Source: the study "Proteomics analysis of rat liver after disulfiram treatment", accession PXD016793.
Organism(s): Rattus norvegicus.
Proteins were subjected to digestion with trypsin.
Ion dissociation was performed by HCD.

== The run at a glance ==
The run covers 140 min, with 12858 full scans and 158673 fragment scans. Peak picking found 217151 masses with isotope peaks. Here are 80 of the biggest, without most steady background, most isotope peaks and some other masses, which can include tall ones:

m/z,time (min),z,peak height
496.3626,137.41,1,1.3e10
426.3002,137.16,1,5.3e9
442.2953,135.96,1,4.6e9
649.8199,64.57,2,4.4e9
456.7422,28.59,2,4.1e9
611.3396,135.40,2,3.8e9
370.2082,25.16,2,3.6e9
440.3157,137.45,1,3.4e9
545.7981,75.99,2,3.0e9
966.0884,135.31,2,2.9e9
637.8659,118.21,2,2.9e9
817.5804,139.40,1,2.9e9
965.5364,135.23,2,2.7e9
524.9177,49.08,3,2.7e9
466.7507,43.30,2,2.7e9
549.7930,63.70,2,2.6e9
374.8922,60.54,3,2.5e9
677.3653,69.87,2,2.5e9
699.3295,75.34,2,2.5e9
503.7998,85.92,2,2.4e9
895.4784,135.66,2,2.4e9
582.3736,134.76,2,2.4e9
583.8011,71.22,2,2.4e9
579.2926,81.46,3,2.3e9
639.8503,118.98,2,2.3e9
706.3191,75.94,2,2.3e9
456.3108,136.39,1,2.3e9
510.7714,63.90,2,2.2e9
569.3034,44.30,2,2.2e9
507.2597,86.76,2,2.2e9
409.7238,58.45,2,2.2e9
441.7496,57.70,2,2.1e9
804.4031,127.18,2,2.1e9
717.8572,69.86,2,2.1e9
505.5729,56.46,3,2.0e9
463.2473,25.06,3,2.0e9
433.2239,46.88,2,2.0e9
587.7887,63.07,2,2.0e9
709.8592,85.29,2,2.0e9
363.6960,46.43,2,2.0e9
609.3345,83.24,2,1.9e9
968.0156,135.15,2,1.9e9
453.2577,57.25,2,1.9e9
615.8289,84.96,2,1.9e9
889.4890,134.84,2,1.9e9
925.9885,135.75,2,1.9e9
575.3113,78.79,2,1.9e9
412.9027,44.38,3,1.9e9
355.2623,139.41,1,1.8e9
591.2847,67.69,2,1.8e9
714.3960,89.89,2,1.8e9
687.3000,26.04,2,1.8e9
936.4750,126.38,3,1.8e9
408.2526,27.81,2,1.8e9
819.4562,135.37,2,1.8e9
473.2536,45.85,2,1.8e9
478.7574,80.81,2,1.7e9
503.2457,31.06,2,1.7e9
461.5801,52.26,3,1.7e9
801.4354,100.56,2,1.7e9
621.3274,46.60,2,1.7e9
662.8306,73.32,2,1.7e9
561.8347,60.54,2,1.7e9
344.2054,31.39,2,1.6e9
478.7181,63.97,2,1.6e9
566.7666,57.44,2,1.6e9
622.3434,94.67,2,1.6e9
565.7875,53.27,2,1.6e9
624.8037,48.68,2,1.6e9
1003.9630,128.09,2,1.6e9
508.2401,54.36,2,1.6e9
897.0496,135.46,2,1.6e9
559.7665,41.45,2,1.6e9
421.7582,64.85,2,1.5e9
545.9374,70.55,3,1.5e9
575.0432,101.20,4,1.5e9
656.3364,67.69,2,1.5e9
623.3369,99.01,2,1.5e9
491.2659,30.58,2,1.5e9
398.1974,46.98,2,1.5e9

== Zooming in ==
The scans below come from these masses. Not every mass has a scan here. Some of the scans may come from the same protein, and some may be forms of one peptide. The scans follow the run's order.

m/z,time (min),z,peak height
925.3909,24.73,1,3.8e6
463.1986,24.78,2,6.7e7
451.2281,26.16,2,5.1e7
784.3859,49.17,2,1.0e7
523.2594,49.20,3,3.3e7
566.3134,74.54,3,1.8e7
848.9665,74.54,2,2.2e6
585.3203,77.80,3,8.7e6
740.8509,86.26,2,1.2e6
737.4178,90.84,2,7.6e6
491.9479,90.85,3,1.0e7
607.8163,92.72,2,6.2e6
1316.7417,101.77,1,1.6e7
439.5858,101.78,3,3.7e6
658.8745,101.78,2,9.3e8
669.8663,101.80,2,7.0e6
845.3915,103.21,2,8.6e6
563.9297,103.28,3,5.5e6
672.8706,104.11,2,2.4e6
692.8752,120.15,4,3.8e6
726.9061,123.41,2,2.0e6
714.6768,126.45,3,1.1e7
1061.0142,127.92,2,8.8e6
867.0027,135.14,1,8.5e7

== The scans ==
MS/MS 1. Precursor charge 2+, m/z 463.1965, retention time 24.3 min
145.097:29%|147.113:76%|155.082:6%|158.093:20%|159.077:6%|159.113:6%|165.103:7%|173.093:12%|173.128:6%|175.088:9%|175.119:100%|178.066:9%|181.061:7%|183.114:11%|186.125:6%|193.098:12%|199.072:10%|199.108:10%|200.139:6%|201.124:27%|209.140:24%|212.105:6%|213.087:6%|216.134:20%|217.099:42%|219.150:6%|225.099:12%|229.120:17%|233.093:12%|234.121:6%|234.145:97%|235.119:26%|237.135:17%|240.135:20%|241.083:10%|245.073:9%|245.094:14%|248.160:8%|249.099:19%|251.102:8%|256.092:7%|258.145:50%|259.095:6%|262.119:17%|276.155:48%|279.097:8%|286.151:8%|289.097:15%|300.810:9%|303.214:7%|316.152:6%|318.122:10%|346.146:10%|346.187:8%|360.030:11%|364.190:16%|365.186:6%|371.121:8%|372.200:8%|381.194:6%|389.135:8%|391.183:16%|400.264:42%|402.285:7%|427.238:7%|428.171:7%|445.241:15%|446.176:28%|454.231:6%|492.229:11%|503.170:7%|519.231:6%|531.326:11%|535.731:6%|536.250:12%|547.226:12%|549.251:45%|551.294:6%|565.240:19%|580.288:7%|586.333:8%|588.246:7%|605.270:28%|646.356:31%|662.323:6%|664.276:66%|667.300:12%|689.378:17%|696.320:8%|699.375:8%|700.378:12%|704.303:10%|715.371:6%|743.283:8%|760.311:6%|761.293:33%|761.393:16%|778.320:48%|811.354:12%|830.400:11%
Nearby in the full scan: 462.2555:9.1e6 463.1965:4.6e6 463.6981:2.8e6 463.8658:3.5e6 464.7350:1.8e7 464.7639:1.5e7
Putative peptide: FNDGTDEK (90%)
From: ATP synthase F(1) complex subunit alpha, mitochondrial (Atp5f1a, P15999)
Ions assigned: 147.11 (y1) | 234.12 (a2) | 245.09 (b2-NH3) | 258.15 (y2-H2O) | 262.12 (b2) | 276.16 (y2) | 391.18 (y3) | 492.23 (y4) | 549.25 (y5) | 664.28 (y6) | 760.31 (y7-H2O) | 761.29 (y7-NH3) | 778.32 (y7)
Probably co-isolated: TAEEEDEADPKR (3+), giving 173.09 (b2) | 175.12 (y1) | 303.21 (y2) | 400.26 (y3) | 586.33 (y5) | 715.37 (y6) | 830.40 (y7)

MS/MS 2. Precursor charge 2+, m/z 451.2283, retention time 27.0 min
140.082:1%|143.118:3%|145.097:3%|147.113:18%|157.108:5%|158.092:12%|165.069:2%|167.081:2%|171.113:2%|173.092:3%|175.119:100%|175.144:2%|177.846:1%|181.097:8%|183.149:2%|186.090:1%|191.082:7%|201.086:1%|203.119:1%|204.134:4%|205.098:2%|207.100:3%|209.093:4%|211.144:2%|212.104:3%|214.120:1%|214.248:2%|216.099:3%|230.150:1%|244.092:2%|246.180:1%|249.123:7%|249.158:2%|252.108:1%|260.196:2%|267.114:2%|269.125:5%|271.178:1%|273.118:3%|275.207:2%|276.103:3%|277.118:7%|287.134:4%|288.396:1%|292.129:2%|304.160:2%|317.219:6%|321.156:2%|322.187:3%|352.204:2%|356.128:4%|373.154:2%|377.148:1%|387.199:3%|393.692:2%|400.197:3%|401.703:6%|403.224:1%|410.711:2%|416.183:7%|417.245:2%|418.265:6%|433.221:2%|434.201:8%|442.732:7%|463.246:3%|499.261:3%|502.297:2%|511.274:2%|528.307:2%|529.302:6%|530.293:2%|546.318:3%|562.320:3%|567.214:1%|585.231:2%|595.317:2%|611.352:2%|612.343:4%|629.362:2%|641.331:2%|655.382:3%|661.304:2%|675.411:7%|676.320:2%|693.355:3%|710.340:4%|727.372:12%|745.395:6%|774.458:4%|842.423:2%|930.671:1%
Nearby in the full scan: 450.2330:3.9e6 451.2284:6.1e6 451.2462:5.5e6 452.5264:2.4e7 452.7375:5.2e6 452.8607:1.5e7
Putative peptide: [Glu->pyro-Glu]-EPM[Oxidation]QTGIK (70%)
From: ATP synthase F(1) complex subunit alpha, mitochondrial (Atp5f1a, P15999), if the peptide is right
Ions assigned: 147.11 (y1) | 181.10 (a2) | 191.08 (b2-H2O) | 209.09 (b2) | 260.20 (y2) | 292.13 (b3-CH4SO) | 317.22 (y3) | 356.13 (b3) | 387.20 (y7-NH3^2) | 418.27 (y4) | 528.31 (y5-H2O) | 529.30 (y5-NH3) | 546.32 (y5) | 567.21 (b5-H2O) | 585.23 (b5) | 629.36 (y6-CH4SO) | 693.36 (y6)

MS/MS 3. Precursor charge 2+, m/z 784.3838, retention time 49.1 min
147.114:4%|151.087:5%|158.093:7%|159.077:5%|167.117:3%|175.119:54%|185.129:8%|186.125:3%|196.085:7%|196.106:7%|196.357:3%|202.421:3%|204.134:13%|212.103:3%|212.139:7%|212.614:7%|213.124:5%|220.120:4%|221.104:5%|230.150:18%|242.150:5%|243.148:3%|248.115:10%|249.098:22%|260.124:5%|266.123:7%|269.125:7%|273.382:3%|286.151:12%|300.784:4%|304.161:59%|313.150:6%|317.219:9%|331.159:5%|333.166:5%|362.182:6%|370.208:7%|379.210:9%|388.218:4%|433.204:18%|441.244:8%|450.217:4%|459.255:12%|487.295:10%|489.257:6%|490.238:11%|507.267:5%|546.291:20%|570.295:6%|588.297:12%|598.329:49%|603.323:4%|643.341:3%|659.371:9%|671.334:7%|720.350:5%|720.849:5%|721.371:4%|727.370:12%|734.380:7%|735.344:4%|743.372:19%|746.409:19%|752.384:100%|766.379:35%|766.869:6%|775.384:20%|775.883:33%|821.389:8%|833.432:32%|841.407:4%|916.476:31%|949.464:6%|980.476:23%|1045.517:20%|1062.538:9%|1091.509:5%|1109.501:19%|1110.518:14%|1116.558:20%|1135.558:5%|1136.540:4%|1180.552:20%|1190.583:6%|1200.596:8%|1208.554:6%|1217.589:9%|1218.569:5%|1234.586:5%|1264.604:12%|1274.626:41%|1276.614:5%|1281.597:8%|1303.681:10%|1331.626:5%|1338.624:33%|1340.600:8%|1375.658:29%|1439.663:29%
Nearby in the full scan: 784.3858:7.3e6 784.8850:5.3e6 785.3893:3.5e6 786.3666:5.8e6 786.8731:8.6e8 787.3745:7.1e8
Putative peptide: KTGTAEM[Oxidation]SSILEER (99%)
From: ATP synthase F(1) complex subunit alpha, mitochondrial (Atp5f1a, P15999)
Ions assigned: 158.09 (y1-NH3) | 159.08 (TG internal) | 175.12 (y1) | 212.14 (b2-H2O) | 213.12 (b2-NH3) | 230.15 (b2) | 260.12 (TGT internal) | 286.15 (y2-H2O) | 304.16 (y2) | 331.16 (TGTA internal) | 370.21 (b4-H2O) | 388.22 (b4) | 433.20 (y3) | 441.24 (b5-H2O) | 459.26 (b5) | 546.29 (y4) | 570.30 (b6-H2O) | 588.30 (b6) | 659.37 (y5) | 671.33 (b7-CH4SO) | 735.34 (b7) | 746.41 (y6) | 752.38 (precursor-CH4SO^2) | 775.38 (precursor-H2O^2) | 775.88 (precursor-H2O^2 isotope) | 833.43 (y7) | 916.48 (y8-CH4SO) | 980.48 (y8) | 1045.52 (y9-CH4SO) | 1091.51 (y9-H2O) | 1109.50 (y9) | 1116.56 (y10-CH4SO) | 1135.56 (b11) | 1180.55 (y10) | 1264.60 (b12) | 1274.63 (y12-CH4SO) | 1281.60 (y11) | 1338.62 (y12) | 1375.66 (b13-H2O) | 1439.66 (y13)

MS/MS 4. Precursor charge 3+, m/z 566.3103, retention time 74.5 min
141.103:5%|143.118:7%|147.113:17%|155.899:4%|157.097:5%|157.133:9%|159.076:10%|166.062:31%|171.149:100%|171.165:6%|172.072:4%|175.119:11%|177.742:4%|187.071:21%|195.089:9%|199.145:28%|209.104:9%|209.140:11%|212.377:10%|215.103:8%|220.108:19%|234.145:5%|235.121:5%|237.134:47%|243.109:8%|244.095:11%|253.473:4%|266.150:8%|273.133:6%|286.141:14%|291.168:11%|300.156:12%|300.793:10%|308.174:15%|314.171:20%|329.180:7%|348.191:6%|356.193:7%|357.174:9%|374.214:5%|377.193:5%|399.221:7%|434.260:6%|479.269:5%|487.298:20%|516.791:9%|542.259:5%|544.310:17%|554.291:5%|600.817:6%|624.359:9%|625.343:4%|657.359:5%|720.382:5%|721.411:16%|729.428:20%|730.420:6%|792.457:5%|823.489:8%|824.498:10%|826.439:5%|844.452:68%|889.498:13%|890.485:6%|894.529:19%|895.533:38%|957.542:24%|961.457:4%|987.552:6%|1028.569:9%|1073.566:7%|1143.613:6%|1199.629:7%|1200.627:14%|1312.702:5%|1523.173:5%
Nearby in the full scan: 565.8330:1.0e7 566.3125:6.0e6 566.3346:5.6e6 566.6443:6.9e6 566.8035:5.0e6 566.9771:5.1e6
Putative peptide: VVDALGNAIDGKGPVGSK (99%)
From: ATP synthase F(1) complex subunit alpha, mitochondrial (Atp5f1a, P15999)
Ions assigned: 147.11 (y1) | 171.15 (a2) | 199.15 (b2) | 234.15 (y2) | 243.11 (GNA internal) | 286.14 (VDA internal) | 291.17 (y3) | 300.16 (DAL internal) | 314.17 (b3) | 356.19 (ALGN internal) | 399.22 (VDAL internal) | 479.27 (y10^2) | 544.31 (y6) | 729.43 (y8) | 826.44 (y9-H2O) | 844.45 (y9) | 957.54 (y10) | 1028.57 (y11) | 1199.63 (y13) | 1312.70 (y14)
Probably co-isolated: LNGHLANVAHYSPPAPHLQAR (4+), giving 175.12 (y1) | 374.21 (y3) | 487.30 (y4) | 624.36 (y5) | 720.38 (b7) | 721.41 (y6) | 889.50 (y8) | 890.49 (b9)

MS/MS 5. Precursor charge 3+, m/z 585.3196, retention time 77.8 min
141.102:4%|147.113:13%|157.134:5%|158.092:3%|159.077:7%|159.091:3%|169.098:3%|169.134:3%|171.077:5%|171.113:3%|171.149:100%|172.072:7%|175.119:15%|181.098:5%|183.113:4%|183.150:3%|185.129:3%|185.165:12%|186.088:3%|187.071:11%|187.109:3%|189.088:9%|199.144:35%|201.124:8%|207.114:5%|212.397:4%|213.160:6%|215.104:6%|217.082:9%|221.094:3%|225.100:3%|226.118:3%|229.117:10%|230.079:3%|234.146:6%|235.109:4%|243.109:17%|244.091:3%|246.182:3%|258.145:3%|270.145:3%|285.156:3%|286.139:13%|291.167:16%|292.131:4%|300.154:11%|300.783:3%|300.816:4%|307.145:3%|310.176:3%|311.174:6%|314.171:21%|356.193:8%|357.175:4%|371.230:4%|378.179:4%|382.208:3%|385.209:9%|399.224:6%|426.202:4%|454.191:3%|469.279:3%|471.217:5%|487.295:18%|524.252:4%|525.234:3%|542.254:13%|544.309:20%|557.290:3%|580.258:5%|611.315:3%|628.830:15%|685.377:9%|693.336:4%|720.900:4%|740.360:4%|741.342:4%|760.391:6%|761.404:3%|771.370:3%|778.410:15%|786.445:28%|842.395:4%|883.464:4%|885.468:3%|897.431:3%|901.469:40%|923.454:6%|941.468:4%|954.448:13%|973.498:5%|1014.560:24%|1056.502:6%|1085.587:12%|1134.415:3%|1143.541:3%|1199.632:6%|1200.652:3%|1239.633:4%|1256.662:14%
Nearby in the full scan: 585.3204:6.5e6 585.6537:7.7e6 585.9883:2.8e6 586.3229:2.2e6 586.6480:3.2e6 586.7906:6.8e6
Against scan 4, this peptide measures about 57.03 Da heavier. The peaks in common include that scan's b2, b3, y1, y2, y3 and y6. Moved by the same mass: scan 4's y8 to 786.45, y9 to 901.47, y10 to 1014.56, y11 to 1085.59, y13 to 1256.66.
Putative peptide: VVDALGNAIDGK[Carbamidomethyl]GPVGSK (75%)
From: ATP synthase F(1) complex subunit alpha, mitochondrial (Atp5f1a, P15999), if the peptide is right
Ions assigned: 147.11 (y1) | 157.13 (AL-CO internal) | 158.09 (NA-CO internal) | 159.08 (DA-CO internal) | 171.11 (LG internal) | 171.15 (a2) | 172.07 (GN internal) | 185.13 (AL internal) | 186.09 (NA internal) | 187.07 (DA internal) | 187.11 (y4-NH3^2) | 199.14 (b2) | 201.12 (ID-CO internal) | 215.10 (VD internal) | 229.12 (ID internal) | 234.15 (y2) | 243.11 (GNA internal) | 285.16 (LGN internal) | 286.14 (VDA internal) | 291.17 (y3) | 300.15 (DAL internal) | 311.17 (GPVG internal) | 314.17 (b3) | 356.19 (ALGN internal) | 357.18 (DALG internal) | 385.21 (b4) | 399.22 (VDAL internal) | 469.28 (y5-H2O) | 487.30 (y5) | 544.31 (y6) | 628.83 (y13^2) | 685.38 (y14^2) | 720.90 (y15^2) | 778.41 (y16^2) | 786.45 (y8) | 883.46 (y9-H2O) | 901.47 (y9) | 1014.56 (y10) | 1085.59 (y11) | 1199.63 (y12) | 1239.63 (y13-NH3) | 1256.66 (y13)

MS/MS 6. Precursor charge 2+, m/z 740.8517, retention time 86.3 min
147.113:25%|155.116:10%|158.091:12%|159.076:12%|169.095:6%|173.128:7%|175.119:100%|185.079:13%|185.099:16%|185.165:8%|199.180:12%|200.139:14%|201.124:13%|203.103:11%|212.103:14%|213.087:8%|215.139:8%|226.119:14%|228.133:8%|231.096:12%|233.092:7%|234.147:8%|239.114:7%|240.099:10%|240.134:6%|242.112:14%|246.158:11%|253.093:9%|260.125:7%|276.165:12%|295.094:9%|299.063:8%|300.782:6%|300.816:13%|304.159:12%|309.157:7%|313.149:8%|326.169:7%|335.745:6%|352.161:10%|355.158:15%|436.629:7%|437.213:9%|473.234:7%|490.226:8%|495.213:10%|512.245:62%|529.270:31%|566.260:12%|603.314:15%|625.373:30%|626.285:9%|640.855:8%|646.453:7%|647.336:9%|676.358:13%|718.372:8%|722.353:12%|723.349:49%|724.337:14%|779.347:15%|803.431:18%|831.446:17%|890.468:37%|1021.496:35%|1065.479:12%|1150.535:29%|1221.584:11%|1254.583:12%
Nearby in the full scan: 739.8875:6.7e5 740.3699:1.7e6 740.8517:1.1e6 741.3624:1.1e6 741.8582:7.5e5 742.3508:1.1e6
Putative peptide: TGTAEMSSILE[Carbamidomethyl]ER (65%); alternatively TGTAEMSSILEE[Carbamidomethyl]R (10%)
Positional isomers that this scan does not fully resolve.
From: ATP synthase F(1) complex subunit alpha, mitochondrial (Atp5f1a, P15999), if the peptide is right
Ions assigned for the first candidate: 158.09 (y1-NH3) | 159.08 (b2) | 175.12 (y1) | 242.11 (b3-H2O) | 260.13 (b3) | 304.16 (y2) | 313.15 (b4-H2O) | 437.21 (y7-NH3^2) | 490.23 (y3) | 603.31 (y4) | 803.43 (y6) | 890.47 (y7) | 1021.50 (y8) | 1150.54 (y9) | 1221.58 (y10)

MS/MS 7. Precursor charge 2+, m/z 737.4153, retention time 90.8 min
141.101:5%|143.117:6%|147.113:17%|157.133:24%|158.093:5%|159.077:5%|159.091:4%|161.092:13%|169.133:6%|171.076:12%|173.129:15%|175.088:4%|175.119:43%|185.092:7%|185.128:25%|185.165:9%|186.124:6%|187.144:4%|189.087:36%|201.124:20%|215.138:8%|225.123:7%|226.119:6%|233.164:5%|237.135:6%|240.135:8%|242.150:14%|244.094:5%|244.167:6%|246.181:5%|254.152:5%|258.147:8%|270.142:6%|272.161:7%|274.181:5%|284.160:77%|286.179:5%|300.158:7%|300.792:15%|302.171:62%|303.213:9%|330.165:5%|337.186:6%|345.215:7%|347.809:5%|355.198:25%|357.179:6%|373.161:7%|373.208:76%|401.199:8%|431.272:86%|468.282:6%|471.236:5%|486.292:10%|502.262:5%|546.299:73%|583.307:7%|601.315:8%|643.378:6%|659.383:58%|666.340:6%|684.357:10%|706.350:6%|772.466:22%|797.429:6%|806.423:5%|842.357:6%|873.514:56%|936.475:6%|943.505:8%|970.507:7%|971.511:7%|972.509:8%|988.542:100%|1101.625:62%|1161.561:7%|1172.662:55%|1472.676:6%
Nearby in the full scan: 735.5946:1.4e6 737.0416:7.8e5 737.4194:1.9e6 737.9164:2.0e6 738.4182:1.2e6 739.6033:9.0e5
Putative peptide: TSIAIDTIIN[Deamidated]QKR (98%)
From: ATP synthase F(1) complex subunit alpha, mitochondrial (Atp5f1a, P15999)
Ions assigned: 157.13 (IA-CO internal) | 158.09 (y1-NH3) | 161.09 (a2) | 171.08 (b2-H2O) | 173.13 (SI-CO internal) | 175.12 (y1) | 185.13 (IA internal) | 187.14 (TI-CO internal) | 189.09 (b2) | 201.12 (SI internal) | 215.14 (TI internal) | 244.09 (N[Deamidated]Q internal) | 254.15 (SIA-H2O internal) | 272.16 (SIA internal) | 284.16 (b3-H2O) | 300.16 (AID internal) | 302.17 (b3) | 303.21 (y2) | 330.17 (IDT internal) | 345.22 (a4) | 355.20 (b4-H2O) | 357.18 (IN[Deamidated]Q internal) | 373.21 (b4) | 431.27 (y3) | 468.28 (b5-H2O) | 486.29 (b5) | 546.30 (y4) | 583.31 (b6-H2O) | 601.32 (b6) | 643.38 (y11^2) | 659.38 (y5) | 684.36 (b7-H2O) | 772.47 (y6) | 873.51 (y7) | 971.51 (y8-NH3) | 972.51 (y8-NH3 isotope) | 988.54 (y8) | 1101.63 (y9) | 1172.66 (y10)

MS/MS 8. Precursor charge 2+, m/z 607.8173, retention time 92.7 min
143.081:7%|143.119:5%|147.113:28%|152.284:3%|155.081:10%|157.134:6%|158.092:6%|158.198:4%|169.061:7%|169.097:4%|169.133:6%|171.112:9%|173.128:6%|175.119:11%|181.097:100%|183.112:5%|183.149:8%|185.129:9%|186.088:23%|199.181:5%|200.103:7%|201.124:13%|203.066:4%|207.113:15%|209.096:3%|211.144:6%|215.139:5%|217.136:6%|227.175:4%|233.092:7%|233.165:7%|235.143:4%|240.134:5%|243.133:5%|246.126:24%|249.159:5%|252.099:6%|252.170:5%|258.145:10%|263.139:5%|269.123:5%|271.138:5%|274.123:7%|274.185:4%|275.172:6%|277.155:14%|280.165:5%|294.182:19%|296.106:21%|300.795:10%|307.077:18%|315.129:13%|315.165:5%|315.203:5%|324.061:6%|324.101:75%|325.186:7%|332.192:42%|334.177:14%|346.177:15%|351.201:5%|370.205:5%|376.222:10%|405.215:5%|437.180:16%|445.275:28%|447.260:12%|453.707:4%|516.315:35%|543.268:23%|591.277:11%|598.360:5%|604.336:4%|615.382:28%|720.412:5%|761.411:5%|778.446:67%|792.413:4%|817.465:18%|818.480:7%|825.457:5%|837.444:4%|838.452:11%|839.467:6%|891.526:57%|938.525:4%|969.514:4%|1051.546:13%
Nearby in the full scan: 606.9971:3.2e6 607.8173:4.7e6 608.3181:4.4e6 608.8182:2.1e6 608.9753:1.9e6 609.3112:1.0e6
Putative peptide: YC[Carbamidomethyl]IYVAIGQK (99%)
From: ATP synthase F(1) complex subunit alpha, mitochondrial (Atp5f1a, P15999)
Ions assigned: 147.11 (y1) | 258.15 (y2-NH3) | 275.17 (y2) | 296.11 (a2) | 315.17 (y3-NH3) | 324.10 (b2) | 332.19 (y3) | 334.18 (YVA internal) | 370.21 (AIGQ internal) | 376.22 (IYV internal) | 437.18 (b3) | 445.28 (y4) | 447.26 (IYVA internal) | 516.32 (y5) | 598.36 (y6-NH3) | 615.38 (y6) | 761.41 (y7-NH3) | 778.45 (y7) | 891.53 (y8) | 1051.55 (y9)

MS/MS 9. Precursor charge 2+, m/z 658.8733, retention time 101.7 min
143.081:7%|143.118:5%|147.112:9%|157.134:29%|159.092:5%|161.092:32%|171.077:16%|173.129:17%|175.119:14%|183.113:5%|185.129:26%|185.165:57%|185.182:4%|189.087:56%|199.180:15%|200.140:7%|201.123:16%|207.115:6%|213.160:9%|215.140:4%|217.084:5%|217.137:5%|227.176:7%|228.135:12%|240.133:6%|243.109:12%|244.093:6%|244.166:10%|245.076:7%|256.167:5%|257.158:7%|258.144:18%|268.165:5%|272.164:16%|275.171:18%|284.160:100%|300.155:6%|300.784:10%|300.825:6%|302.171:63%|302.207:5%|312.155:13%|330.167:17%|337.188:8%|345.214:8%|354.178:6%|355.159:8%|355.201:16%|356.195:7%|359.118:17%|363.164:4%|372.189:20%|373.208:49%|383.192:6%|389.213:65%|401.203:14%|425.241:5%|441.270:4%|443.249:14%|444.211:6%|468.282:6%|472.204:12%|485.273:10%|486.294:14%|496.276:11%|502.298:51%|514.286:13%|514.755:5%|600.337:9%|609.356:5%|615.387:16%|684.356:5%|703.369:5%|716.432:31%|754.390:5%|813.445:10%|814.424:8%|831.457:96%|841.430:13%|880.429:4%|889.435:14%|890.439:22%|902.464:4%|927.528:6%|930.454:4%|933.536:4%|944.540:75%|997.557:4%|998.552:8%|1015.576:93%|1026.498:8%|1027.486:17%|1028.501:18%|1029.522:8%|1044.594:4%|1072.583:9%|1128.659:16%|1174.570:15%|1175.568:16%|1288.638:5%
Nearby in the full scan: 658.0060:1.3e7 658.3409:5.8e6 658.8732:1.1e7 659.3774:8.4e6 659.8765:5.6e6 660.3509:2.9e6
Against scan 7, the neutral mass is about 157.08 Da lighter. Recurring here: that scan's b2, b3, b4 and b5. Moved by the same mass: scan 7's y4 to 389.21 (y3 here), y5 to 502.30 (y4 here), y6 to 615.39 (y5 here), y7 to 716.43 (y6 here), y8 to 831.46 (y7 here).
Putative peptide: TSIAIDTIINQK (99%)
From: ATP synthase F(1) complex subunit alpha, mitochondrial (Atp5f1a, P15999)
Ions assigned: 147.11 (y1) | 157.13 (IA-CO internal) | 161.09 (a2) | 171.08 (b2-H2O) | 173.13 (SI-CO internal) | 183.11 (SI-H2O internal) | 185.13 (IA internal) | 189.09 (b2) | 199.18 (II-CO internal) | 200.14 (IN-CO internal) | 201.12 (SI internal) | 215.14 (TI internal) | 227.18 (II internal) | 228.14 (IN internal) | 243.11 (NQ internal) | 257.16 (y2-H2O) | 258.14 (y2-NH3) | 275.17 (y2) | 284.16 (b3-H2O) | 300.16 (AID internal) | 302.17 (b3) | 312.16 (IDT-H2O internal) | 330.17 (IDT internal) | 345.21 (a4) | 355.20 (b4-H2O) | 356.20 (INQ internal) | 372.19 (y3-NH3) | 373.21 (b4) | 389.21 (y3) | 401.20 (AIDT internal) | 443.25 (IDTI internal) | 468.28 (b5-H2O) | 485.27 (y4-NH3) | 486.29 (b5) | 502.30 (y4) | 615.39 (y5) | 684.36 (b7-H2O) | 716.43 (y6) | 813.45 (y7-H2O) | 814.42 (y7-NH3) | 831.46 (y7) | 944.54 (y8) | 998.55 (y9-NH3) | 1015.58 (y9) | 1128.66 (y10)

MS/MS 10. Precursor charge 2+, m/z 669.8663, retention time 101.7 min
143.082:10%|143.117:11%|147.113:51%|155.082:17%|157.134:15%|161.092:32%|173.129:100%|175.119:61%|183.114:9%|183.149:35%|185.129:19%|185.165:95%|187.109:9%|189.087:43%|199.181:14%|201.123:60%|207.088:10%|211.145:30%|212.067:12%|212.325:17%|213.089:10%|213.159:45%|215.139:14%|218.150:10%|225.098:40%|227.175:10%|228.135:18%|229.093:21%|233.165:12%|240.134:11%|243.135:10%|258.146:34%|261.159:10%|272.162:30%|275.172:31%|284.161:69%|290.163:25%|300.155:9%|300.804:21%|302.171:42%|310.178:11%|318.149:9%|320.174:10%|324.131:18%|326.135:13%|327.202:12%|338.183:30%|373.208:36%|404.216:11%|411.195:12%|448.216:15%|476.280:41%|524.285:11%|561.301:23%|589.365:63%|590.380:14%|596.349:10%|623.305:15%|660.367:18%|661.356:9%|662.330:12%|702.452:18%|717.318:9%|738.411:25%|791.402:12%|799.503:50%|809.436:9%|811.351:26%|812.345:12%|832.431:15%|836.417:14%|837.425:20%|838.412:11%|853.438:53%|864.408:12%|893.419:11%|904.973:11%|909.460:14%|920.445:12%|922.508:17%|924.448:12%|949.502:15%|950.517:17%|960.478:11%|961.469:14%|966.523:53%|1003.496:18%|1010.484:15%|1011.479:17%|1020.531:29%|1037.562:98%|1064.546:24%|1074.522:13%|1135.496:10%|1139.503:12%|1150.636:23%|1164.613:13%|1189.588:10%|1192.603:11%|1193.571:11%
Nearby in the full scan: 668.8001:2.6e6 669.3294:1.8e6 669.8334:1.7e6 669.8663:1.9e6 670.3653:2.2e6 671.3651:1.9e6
Relative to scan 9, this peptide measures about 21.99 Da heavier. The peaks in common include scan 9's b2, b3, b4, y1 and y2. Moved by the same mass: scan 9's y7 to 853.44, y8 to 966.52, y9 to 1037.56, y10 to 1150.64.
Putative peptide: TSIAIDTIINQK with a sodium ion in place of a proton (+21.982 Da); the site is not settled (90%)
From: ATP synthase F(1) complex subunit alpha, mitochondrial (Atp5f1a, P15999)
Ions assigned: 147.11 (y1) | 161.09 (a2) | 189.09 (b2) | 258.15 (y2-NH3) | 272.16 (SIA internal) | 275.17 (y2) | 284.16 (b3-H2O) | 302.17 (b3) | 373.21 (b4) | 623.31 (b6) | 661.36 (precursor-NH3^2) | 809.44 (a8) | 836.42 (y7-NH3) | 837.43 (b8) | 853.44 (y7) | 949.50 (y8-NH3) | 950.52 (b9) | 966.52 (y8) | 1020.53 (y9-NH3) | 1037.56 (y9) | 1064.55 (b10) | 1150.64 (y10) | 1192.60 (b11)

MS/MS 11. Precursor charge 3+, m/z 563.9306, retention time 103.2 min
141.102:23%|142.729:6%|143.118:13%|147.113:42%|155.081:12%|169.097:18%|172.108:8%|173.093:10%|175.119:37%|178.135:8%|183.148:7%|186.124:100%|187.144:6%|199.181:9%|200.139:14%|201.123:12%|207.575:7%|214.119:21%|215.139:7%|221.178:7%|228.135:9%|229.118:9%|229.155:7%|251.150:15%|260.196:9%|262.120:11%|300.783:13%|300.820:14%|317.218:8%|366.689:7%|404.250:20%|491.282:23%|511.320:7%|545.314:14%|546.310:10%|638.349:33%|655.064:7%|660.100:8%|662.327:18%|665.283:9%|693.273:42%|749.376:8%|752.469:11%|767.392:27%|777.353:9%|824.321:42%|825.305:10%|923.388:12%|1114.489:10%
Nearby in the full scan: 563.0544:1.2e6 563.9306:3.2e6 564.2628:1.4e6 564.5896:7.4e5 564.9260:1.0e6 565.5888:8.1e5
Putative peptide: NVQAEEMVEFSSGLK and a sodium ion in place of a proton (+21.982 Da), position not fixed by the fragments (90%)
From: ATP synthase F(1) complex subunit alpha, mitochondrial (Atp5f1a, P15999)
Ions assigned: 147.11 (y1) | 186.12 (a2) | 200.14 (VQ-CO internal) | 201.12 (VE-CO internal) | 214.12 (b2) | 228.14 (VQ internal) | 229.12 (VE internal) | 260.20 (y2) | 317.22 (y3) | 404.25 (y4) | 491.28 (y5) | 638.35 (y6) | 665.28 (a6) | 693.27 (b6) | 749.38 (y7-H2O) | 767.39 (y7) | 824.32 (b7) | 923.39 (b8)

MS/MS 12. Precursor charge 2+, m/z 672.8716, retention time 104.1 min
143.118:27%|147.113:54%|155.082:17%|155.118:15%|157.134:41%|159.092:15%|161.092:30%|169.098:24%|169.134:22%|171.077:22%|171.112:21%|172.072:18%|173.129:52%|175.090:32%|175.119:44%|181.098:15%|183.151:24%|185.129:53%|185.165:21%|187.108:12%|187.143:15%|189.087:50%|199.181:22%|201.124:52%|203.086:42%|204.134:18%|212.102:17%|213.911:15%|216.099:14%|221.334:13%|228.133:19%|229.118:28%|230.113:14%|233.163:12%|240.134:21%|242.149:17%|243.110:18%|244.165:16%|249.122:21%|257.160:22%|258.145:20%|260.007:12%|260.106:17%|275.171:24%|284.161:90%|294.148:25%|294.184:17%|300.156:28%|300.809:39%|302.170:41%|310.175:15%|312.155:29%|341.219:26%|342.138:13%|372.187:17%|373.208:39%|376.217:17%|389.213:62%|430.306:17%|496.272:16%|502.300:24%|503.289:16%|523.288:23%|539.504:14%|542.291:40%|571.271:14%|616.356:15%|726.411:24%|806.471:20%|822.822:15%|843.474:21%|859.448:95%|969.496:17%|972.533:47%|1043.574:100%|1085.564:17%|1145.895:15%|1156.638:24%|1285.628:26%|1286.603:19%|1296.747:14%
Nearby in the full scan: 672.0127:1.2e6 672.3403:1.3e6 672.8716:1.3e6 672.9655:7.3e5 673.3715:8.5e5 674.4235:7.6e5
Against scan 9, this peptide measures about 28.00 Da heavier. Recurring here: that scan's b2, b3, b4, y1, y2, y3 and y4. Moved by the same mass: scan 9's y7 to 859.45, y8 to 972.53, y9 to 1043.57.
Putative peptide: TSIAIDT[Formyl]IINQK (85%)
From: ATP synthase F(1) complex subunit alpha, mitochondrial (Atp5f1a, P15999)
Ions assigned: 147.11 (y1) | 161.09 (a2) | 171.08 (b2-H2O) | 189.09 (b2) | 257.16 (y2-H2O) | 258.15 (y2-NH3) | 275.17 (y2) | 284.16 (b3-H2O) | 300.16 (AID internal) | 302.17 (b3) | 341.22 (IIN internal) | 372.19 (y3-NH3) | 373.21 (b4) | 389.21 (y3) | 502.30 (y4) | 726.41 (y6-H2O) | 859.45 (y7) | 972.53 (y8) | 1043.57 (y9)

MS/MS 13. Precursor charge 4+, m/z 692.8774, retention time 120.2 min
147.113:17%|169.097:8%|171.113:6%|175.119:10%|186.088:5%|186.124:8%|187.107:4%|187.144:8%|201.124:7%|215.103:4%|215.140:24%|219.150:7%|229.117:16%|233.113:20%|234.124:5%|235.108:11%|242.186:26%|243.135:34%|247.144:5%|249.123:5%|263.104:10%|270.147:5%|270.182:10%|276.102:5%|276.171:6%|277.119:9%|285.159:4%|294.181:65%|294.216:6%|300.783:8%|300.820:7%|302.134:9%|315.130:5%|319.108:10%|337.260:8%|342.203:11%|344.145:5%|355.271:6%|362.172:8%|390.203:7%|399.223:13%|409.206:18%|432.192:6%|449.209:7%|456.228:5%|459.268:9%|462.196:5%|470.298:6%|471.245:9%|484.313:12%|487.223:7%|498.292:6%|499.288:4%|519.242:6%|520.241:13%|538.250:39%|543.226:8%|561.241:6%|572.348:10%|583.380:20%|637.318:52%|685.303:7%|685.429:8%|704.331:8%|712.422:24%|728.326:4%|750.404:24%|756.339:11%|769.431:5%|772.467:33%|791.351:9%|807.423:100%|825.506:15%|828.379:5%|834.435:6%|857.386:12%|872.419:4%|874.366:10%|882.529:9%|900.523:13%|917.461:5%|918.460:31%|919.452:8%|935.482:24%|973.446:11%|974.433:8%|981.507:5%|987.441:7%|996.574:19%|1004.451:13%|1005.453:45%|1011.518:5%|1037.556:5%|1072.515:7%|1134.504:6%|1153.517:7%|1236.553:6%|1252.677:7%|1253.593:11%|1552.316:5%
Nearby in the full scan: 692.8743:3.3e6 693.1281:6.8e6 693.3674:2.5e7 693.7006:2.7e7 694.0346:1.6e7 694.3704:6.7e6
Putative peptide: ITK[Carbamidomethyl]FESAFLSHVVSQHQSLLGNIR (30%)
From: ATP synthase F(1) complex subunit alpha, mitochondrial (Atp5f1a, P15999), if the peptide is right
Ions assigned: 175.12 (y1) | 187.14 (a2) | 215.14 (b2) | 409.21 (b7-NH3^2) | 459.27 (y4) | 572.35 (y5) | 685.43 (y6) | 750.40 (b13-NH3^2) | 772.47 (y7) | 834.44 (b7) | 882.53 (y8-H2O) | 900.52 (y8) | 981.51 (b8) | 1252.68 (y11)

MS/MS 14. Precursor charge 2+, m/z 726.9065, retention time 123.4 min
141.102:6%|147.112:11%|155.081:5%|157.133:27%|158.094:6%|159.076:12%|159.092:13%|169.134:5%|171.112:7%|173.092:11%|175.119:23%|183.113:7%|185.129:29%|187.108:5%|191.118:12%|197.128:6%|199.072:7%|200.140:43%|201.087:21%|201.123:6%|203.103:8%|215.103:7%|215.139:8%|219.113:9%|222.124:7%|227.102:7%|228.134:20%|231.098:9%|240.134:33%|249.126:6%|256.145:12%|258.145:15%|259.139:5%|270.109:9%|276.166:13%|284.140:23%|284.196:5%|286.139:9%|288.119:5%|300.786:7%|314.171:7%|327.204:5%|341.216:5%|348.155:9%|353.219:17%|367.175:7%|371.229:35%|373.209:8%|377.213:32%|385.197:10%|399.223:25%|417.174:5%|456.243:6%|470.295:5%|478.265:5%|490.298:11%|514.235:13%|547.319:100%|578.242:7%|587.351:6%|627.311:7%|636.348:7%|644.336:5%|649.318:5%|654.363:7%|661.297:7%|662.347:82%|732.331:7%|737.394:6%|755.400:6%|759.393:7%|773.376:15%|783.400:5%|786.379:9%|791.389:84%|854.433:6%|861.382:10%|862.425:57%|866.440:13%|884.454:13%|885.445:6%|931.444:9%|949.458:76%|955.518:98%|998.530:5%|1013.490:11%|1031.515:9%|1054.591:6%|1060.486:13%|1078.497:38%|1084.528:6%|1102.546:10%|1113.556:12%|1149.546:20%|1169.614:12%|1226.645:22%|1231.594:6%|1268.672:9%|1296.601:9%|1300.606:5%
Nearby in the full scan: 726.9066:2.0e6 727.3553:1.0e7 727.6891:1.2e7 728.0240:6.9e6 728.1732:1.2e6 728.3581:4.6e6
Putative peptide: AIVDVPVGDELLGR (99%)
From: ATP synthase F(1) complex subunit alpha, mitochondrial (Atp5f1a, P15999)
Ions assigned: 157.13 (a2) | 158.09 (y1-NH3) | 175.12 (y1) | 185.13 (b2) | 284.20 (b3) | 371.23 (a4) | 399.22 (b4) | 478.27 (y9^2) | 587.35 (y5) | 759.39 (y7) | 955.52 (y9) | 1054.59 (y10) | 1169.61 (y11) | 1268.67 (y12)

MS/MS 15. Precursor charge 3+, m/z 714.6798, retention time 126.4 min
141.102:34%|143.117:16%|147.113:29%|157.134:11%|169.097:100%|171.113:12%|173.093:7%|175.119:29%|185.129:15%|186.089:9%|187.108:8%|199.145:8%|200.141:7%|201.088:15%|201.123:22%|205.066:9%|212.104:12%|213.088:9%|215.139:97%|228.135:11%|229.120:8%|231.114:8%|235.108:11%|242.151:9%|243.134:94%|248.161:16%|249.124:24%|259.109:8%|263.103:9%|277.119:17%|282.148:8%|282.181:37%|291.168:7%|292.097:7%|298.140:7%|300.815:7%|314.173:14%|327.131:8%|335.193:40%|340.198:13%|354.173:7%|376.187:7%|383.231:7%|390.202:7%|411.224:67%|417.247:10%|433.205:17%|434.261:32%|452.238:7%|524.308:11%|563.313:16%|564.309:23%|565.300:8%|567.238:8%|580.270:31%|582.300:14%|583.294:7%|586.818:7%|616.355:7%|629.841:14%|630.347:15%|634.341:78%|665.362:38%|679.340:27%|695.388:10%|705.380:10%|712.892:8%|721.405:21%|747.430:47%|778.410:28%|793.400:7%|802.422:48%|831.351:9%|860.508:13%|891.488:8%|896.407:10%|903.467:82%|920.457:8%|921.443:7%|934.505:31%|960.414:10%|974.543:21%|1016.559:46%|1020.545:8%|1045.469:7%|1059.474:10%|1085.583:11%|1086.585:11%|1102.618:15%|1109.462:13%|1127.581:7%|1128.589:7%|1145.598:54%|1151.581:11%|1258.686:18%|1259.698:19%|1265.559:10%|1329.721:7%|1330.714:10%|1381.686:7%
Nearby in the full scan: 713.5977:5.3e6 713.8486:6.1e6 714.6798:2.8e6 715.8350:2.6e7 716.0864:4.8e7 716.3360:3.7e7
Putative peptide: GM[Oxidation]SLNLEPDNVGVVVFGNDK, carrying a sodium ion in place of a proton (+21.982 Da) at an undetermined site (40%)
From: ATP synthase F(1) complex subunit alpha, mitochondrial (Atp5f1a, P15999), if the peptide is right
Ions assigned: 147.11 (y1) | 205.07 (b2) | 292.10 (b3) | 376.19 (y3) | 433.21 (y4) | 565.30 (y11-H2O^2) | 580.27 (y5) | 679.34 (y6) | 778.41 (y7) | 934.51 (y9) | 1016.56 (y10-NH3) | 1109.46 (b10) | 1265.56 (b12)

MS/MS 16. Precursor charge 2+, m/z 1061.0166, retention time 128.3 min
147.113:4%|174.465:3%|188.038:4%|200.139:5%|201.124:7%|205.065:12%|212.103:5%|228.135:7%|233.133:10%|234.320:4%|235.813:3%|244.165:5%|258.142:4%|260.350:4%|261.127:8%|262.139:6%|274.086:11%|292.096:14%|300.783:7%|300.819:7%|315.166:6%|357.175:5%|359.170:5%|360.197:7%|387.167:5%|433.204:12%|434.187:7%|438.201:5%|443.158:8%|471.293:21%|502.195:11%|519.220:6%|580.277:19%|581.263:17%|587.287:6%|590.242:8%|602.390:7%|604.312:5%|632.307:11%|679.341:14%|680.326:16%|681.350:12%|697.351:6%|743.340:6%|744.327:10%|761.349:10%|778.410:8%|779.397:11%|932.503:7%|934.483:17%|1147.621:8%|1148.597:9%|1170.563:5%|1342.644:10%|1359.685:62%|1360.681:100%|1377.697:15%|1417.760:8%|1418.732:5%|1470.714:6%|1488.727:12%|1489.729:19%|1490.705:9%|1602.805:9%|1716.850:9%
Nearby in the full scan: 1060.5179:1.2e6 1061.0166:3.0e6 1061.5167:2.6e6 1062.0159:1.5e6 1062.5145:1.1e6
Putative peptide: GM[Oxidation]SLNLEPDN[Deamidated]VGVVVFGNDK (60%); alternatively GM[Oxidation]SLNLEPDNVGVVVFGN[Deamidated]DK (25%)
Positional isomers that this scan does not fully resolve.
From: ATP synthase F(1) complex subunit alpha, mitochondrial (Atp5f1a, P15999)
Ions assigned for the first candidate: 147.11 (y1) | 200.14 (LN-CO internal) | 201.12 (SL internal) | 205.07 (b2) | 228.14 (LN internal) | 262.14 (y2) | 274.09 (b3-H2O) | 292.10 (b3) | 315.17 (SLN internal) | 357.18 (NLE internal) | 387.17 (b4-H2O) | 433.20 (y4) | 502.20 (b5-NH3) | 519.22 (b5) | 580.28 (y5) | 604.31 (a6) | 632.31 (b6) | 679.34 (y6) | 697.35 (b7-CH4SO) | 743.34 (b7-H2O) | 744.33 (b7-NH3) | 761.35 (b7) | 778.41 (y7) | 1148.60 (y11) | 1360.68 (y13) | 1489.73 (y14) | 1602.81 (y15) | 1716.85 (y16)

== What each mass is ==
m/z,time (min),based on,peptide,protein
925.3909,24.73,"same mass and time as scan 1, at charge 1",FNDGTDEK,Atp5f1a
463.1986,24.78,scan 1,FNDGTDEK,Atp5f1a
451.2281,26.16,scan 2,[Glu->pyro-Glu]-EPM[Oxidation]QTGIK (uncertain),"Atp5f1a, if the peptide is right"
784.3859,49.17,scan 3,KTGTAEM[Oxidation]SSILEER,Atp5f1a
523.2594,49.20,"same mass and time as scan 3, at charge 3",KTGTAEM[Oxidation]SSILEER,Atp5f1a
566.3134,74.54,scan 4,VVDALGNAIDGKGPVGSK,Atp5f1a
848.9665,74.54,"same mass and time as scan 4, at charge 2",VVDALGNAIDGKGPVGSK,Atp5f1a
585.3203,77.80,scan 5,VVDALGNAIDGK[Carbamidomethyl]GPVGSK (uncertain),"Atp5f1a, if the peptide is right"
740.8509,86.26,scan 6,TGTAEMSSILE[Carbamidomethyl]ER (uncertain),"Atp5f1a, if the peptide is right"
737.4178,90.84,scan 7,TSIAIDTIIN[Deamidated]QKR,Atp5f1a
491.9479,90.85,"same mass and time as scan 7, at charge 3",TSIAIDTIIN[Deamidated]QKR,Atp5f1a
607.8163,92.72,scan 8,YC[Carbamidomethyl]IYVAIGQK,Atp5f1a
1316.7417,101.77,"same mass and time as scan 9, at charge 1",TSIAIDTIINQK,Atp5f1a
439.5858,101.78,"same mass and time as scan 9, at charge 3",TSIAIDTIINQK,Atp5f1a
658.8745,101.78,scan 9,TSIAIDTIINQK,Atp5f1a
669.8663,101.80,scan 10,TSIAIDTIINQK + a sodium ion in place of a proton (+21.982 Da) (site open),Atp5f1a
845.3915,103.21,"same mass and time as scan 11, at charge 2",NVQAEEMVEFSSGLK with a sodium ion in place of a proton (+21.982 Da); the site is not settled,Atp5f1a
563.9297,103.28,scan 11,NVQAEEMVEFSSGLK with a sodium ion in place of a proton (+21.982 Da) (unlocalised),Atp5f1a
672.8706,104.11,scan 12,TSIAIDT[Formyl]IINQK,Atp5f1a
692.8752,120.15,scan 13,ITK[Carbamidomethyl]FESAFLSHVVSQHQSLLGNIR (only a guess),"Atp5f1a, if the peptide is right"
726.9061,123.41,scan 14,AIVDVPVGDELLGR,Atp5f1a
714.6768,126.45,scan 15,"GM[Oxidation]SLNLEPDNVGVVVFGNDK, carrying a sodium ion in place of a proton (+21.982 Da) at an undetermined site (only a guess)","Atp5f1a, if the peptide is right"
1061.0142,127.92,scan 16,GM[Oxidation]SLNLEPDN[Deamidated]VGVVVFGNDK (site uncertain),Atp5f1a
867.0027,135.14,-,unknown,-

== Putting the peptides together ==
- Scans 1, 3, 4, 7, 8, 9, 10, 11, 12, 14 and 16: 9 peptides of ATP synthase F(1) complex subunit alpha, mitochondrial (Atp5f1a, P15999). These scans cover residues 45-58, 89-123, 136-167, 219-239 and 243-252 of its 553 residues. Scans 2, 5, 6, 13 and 15 may belong here too.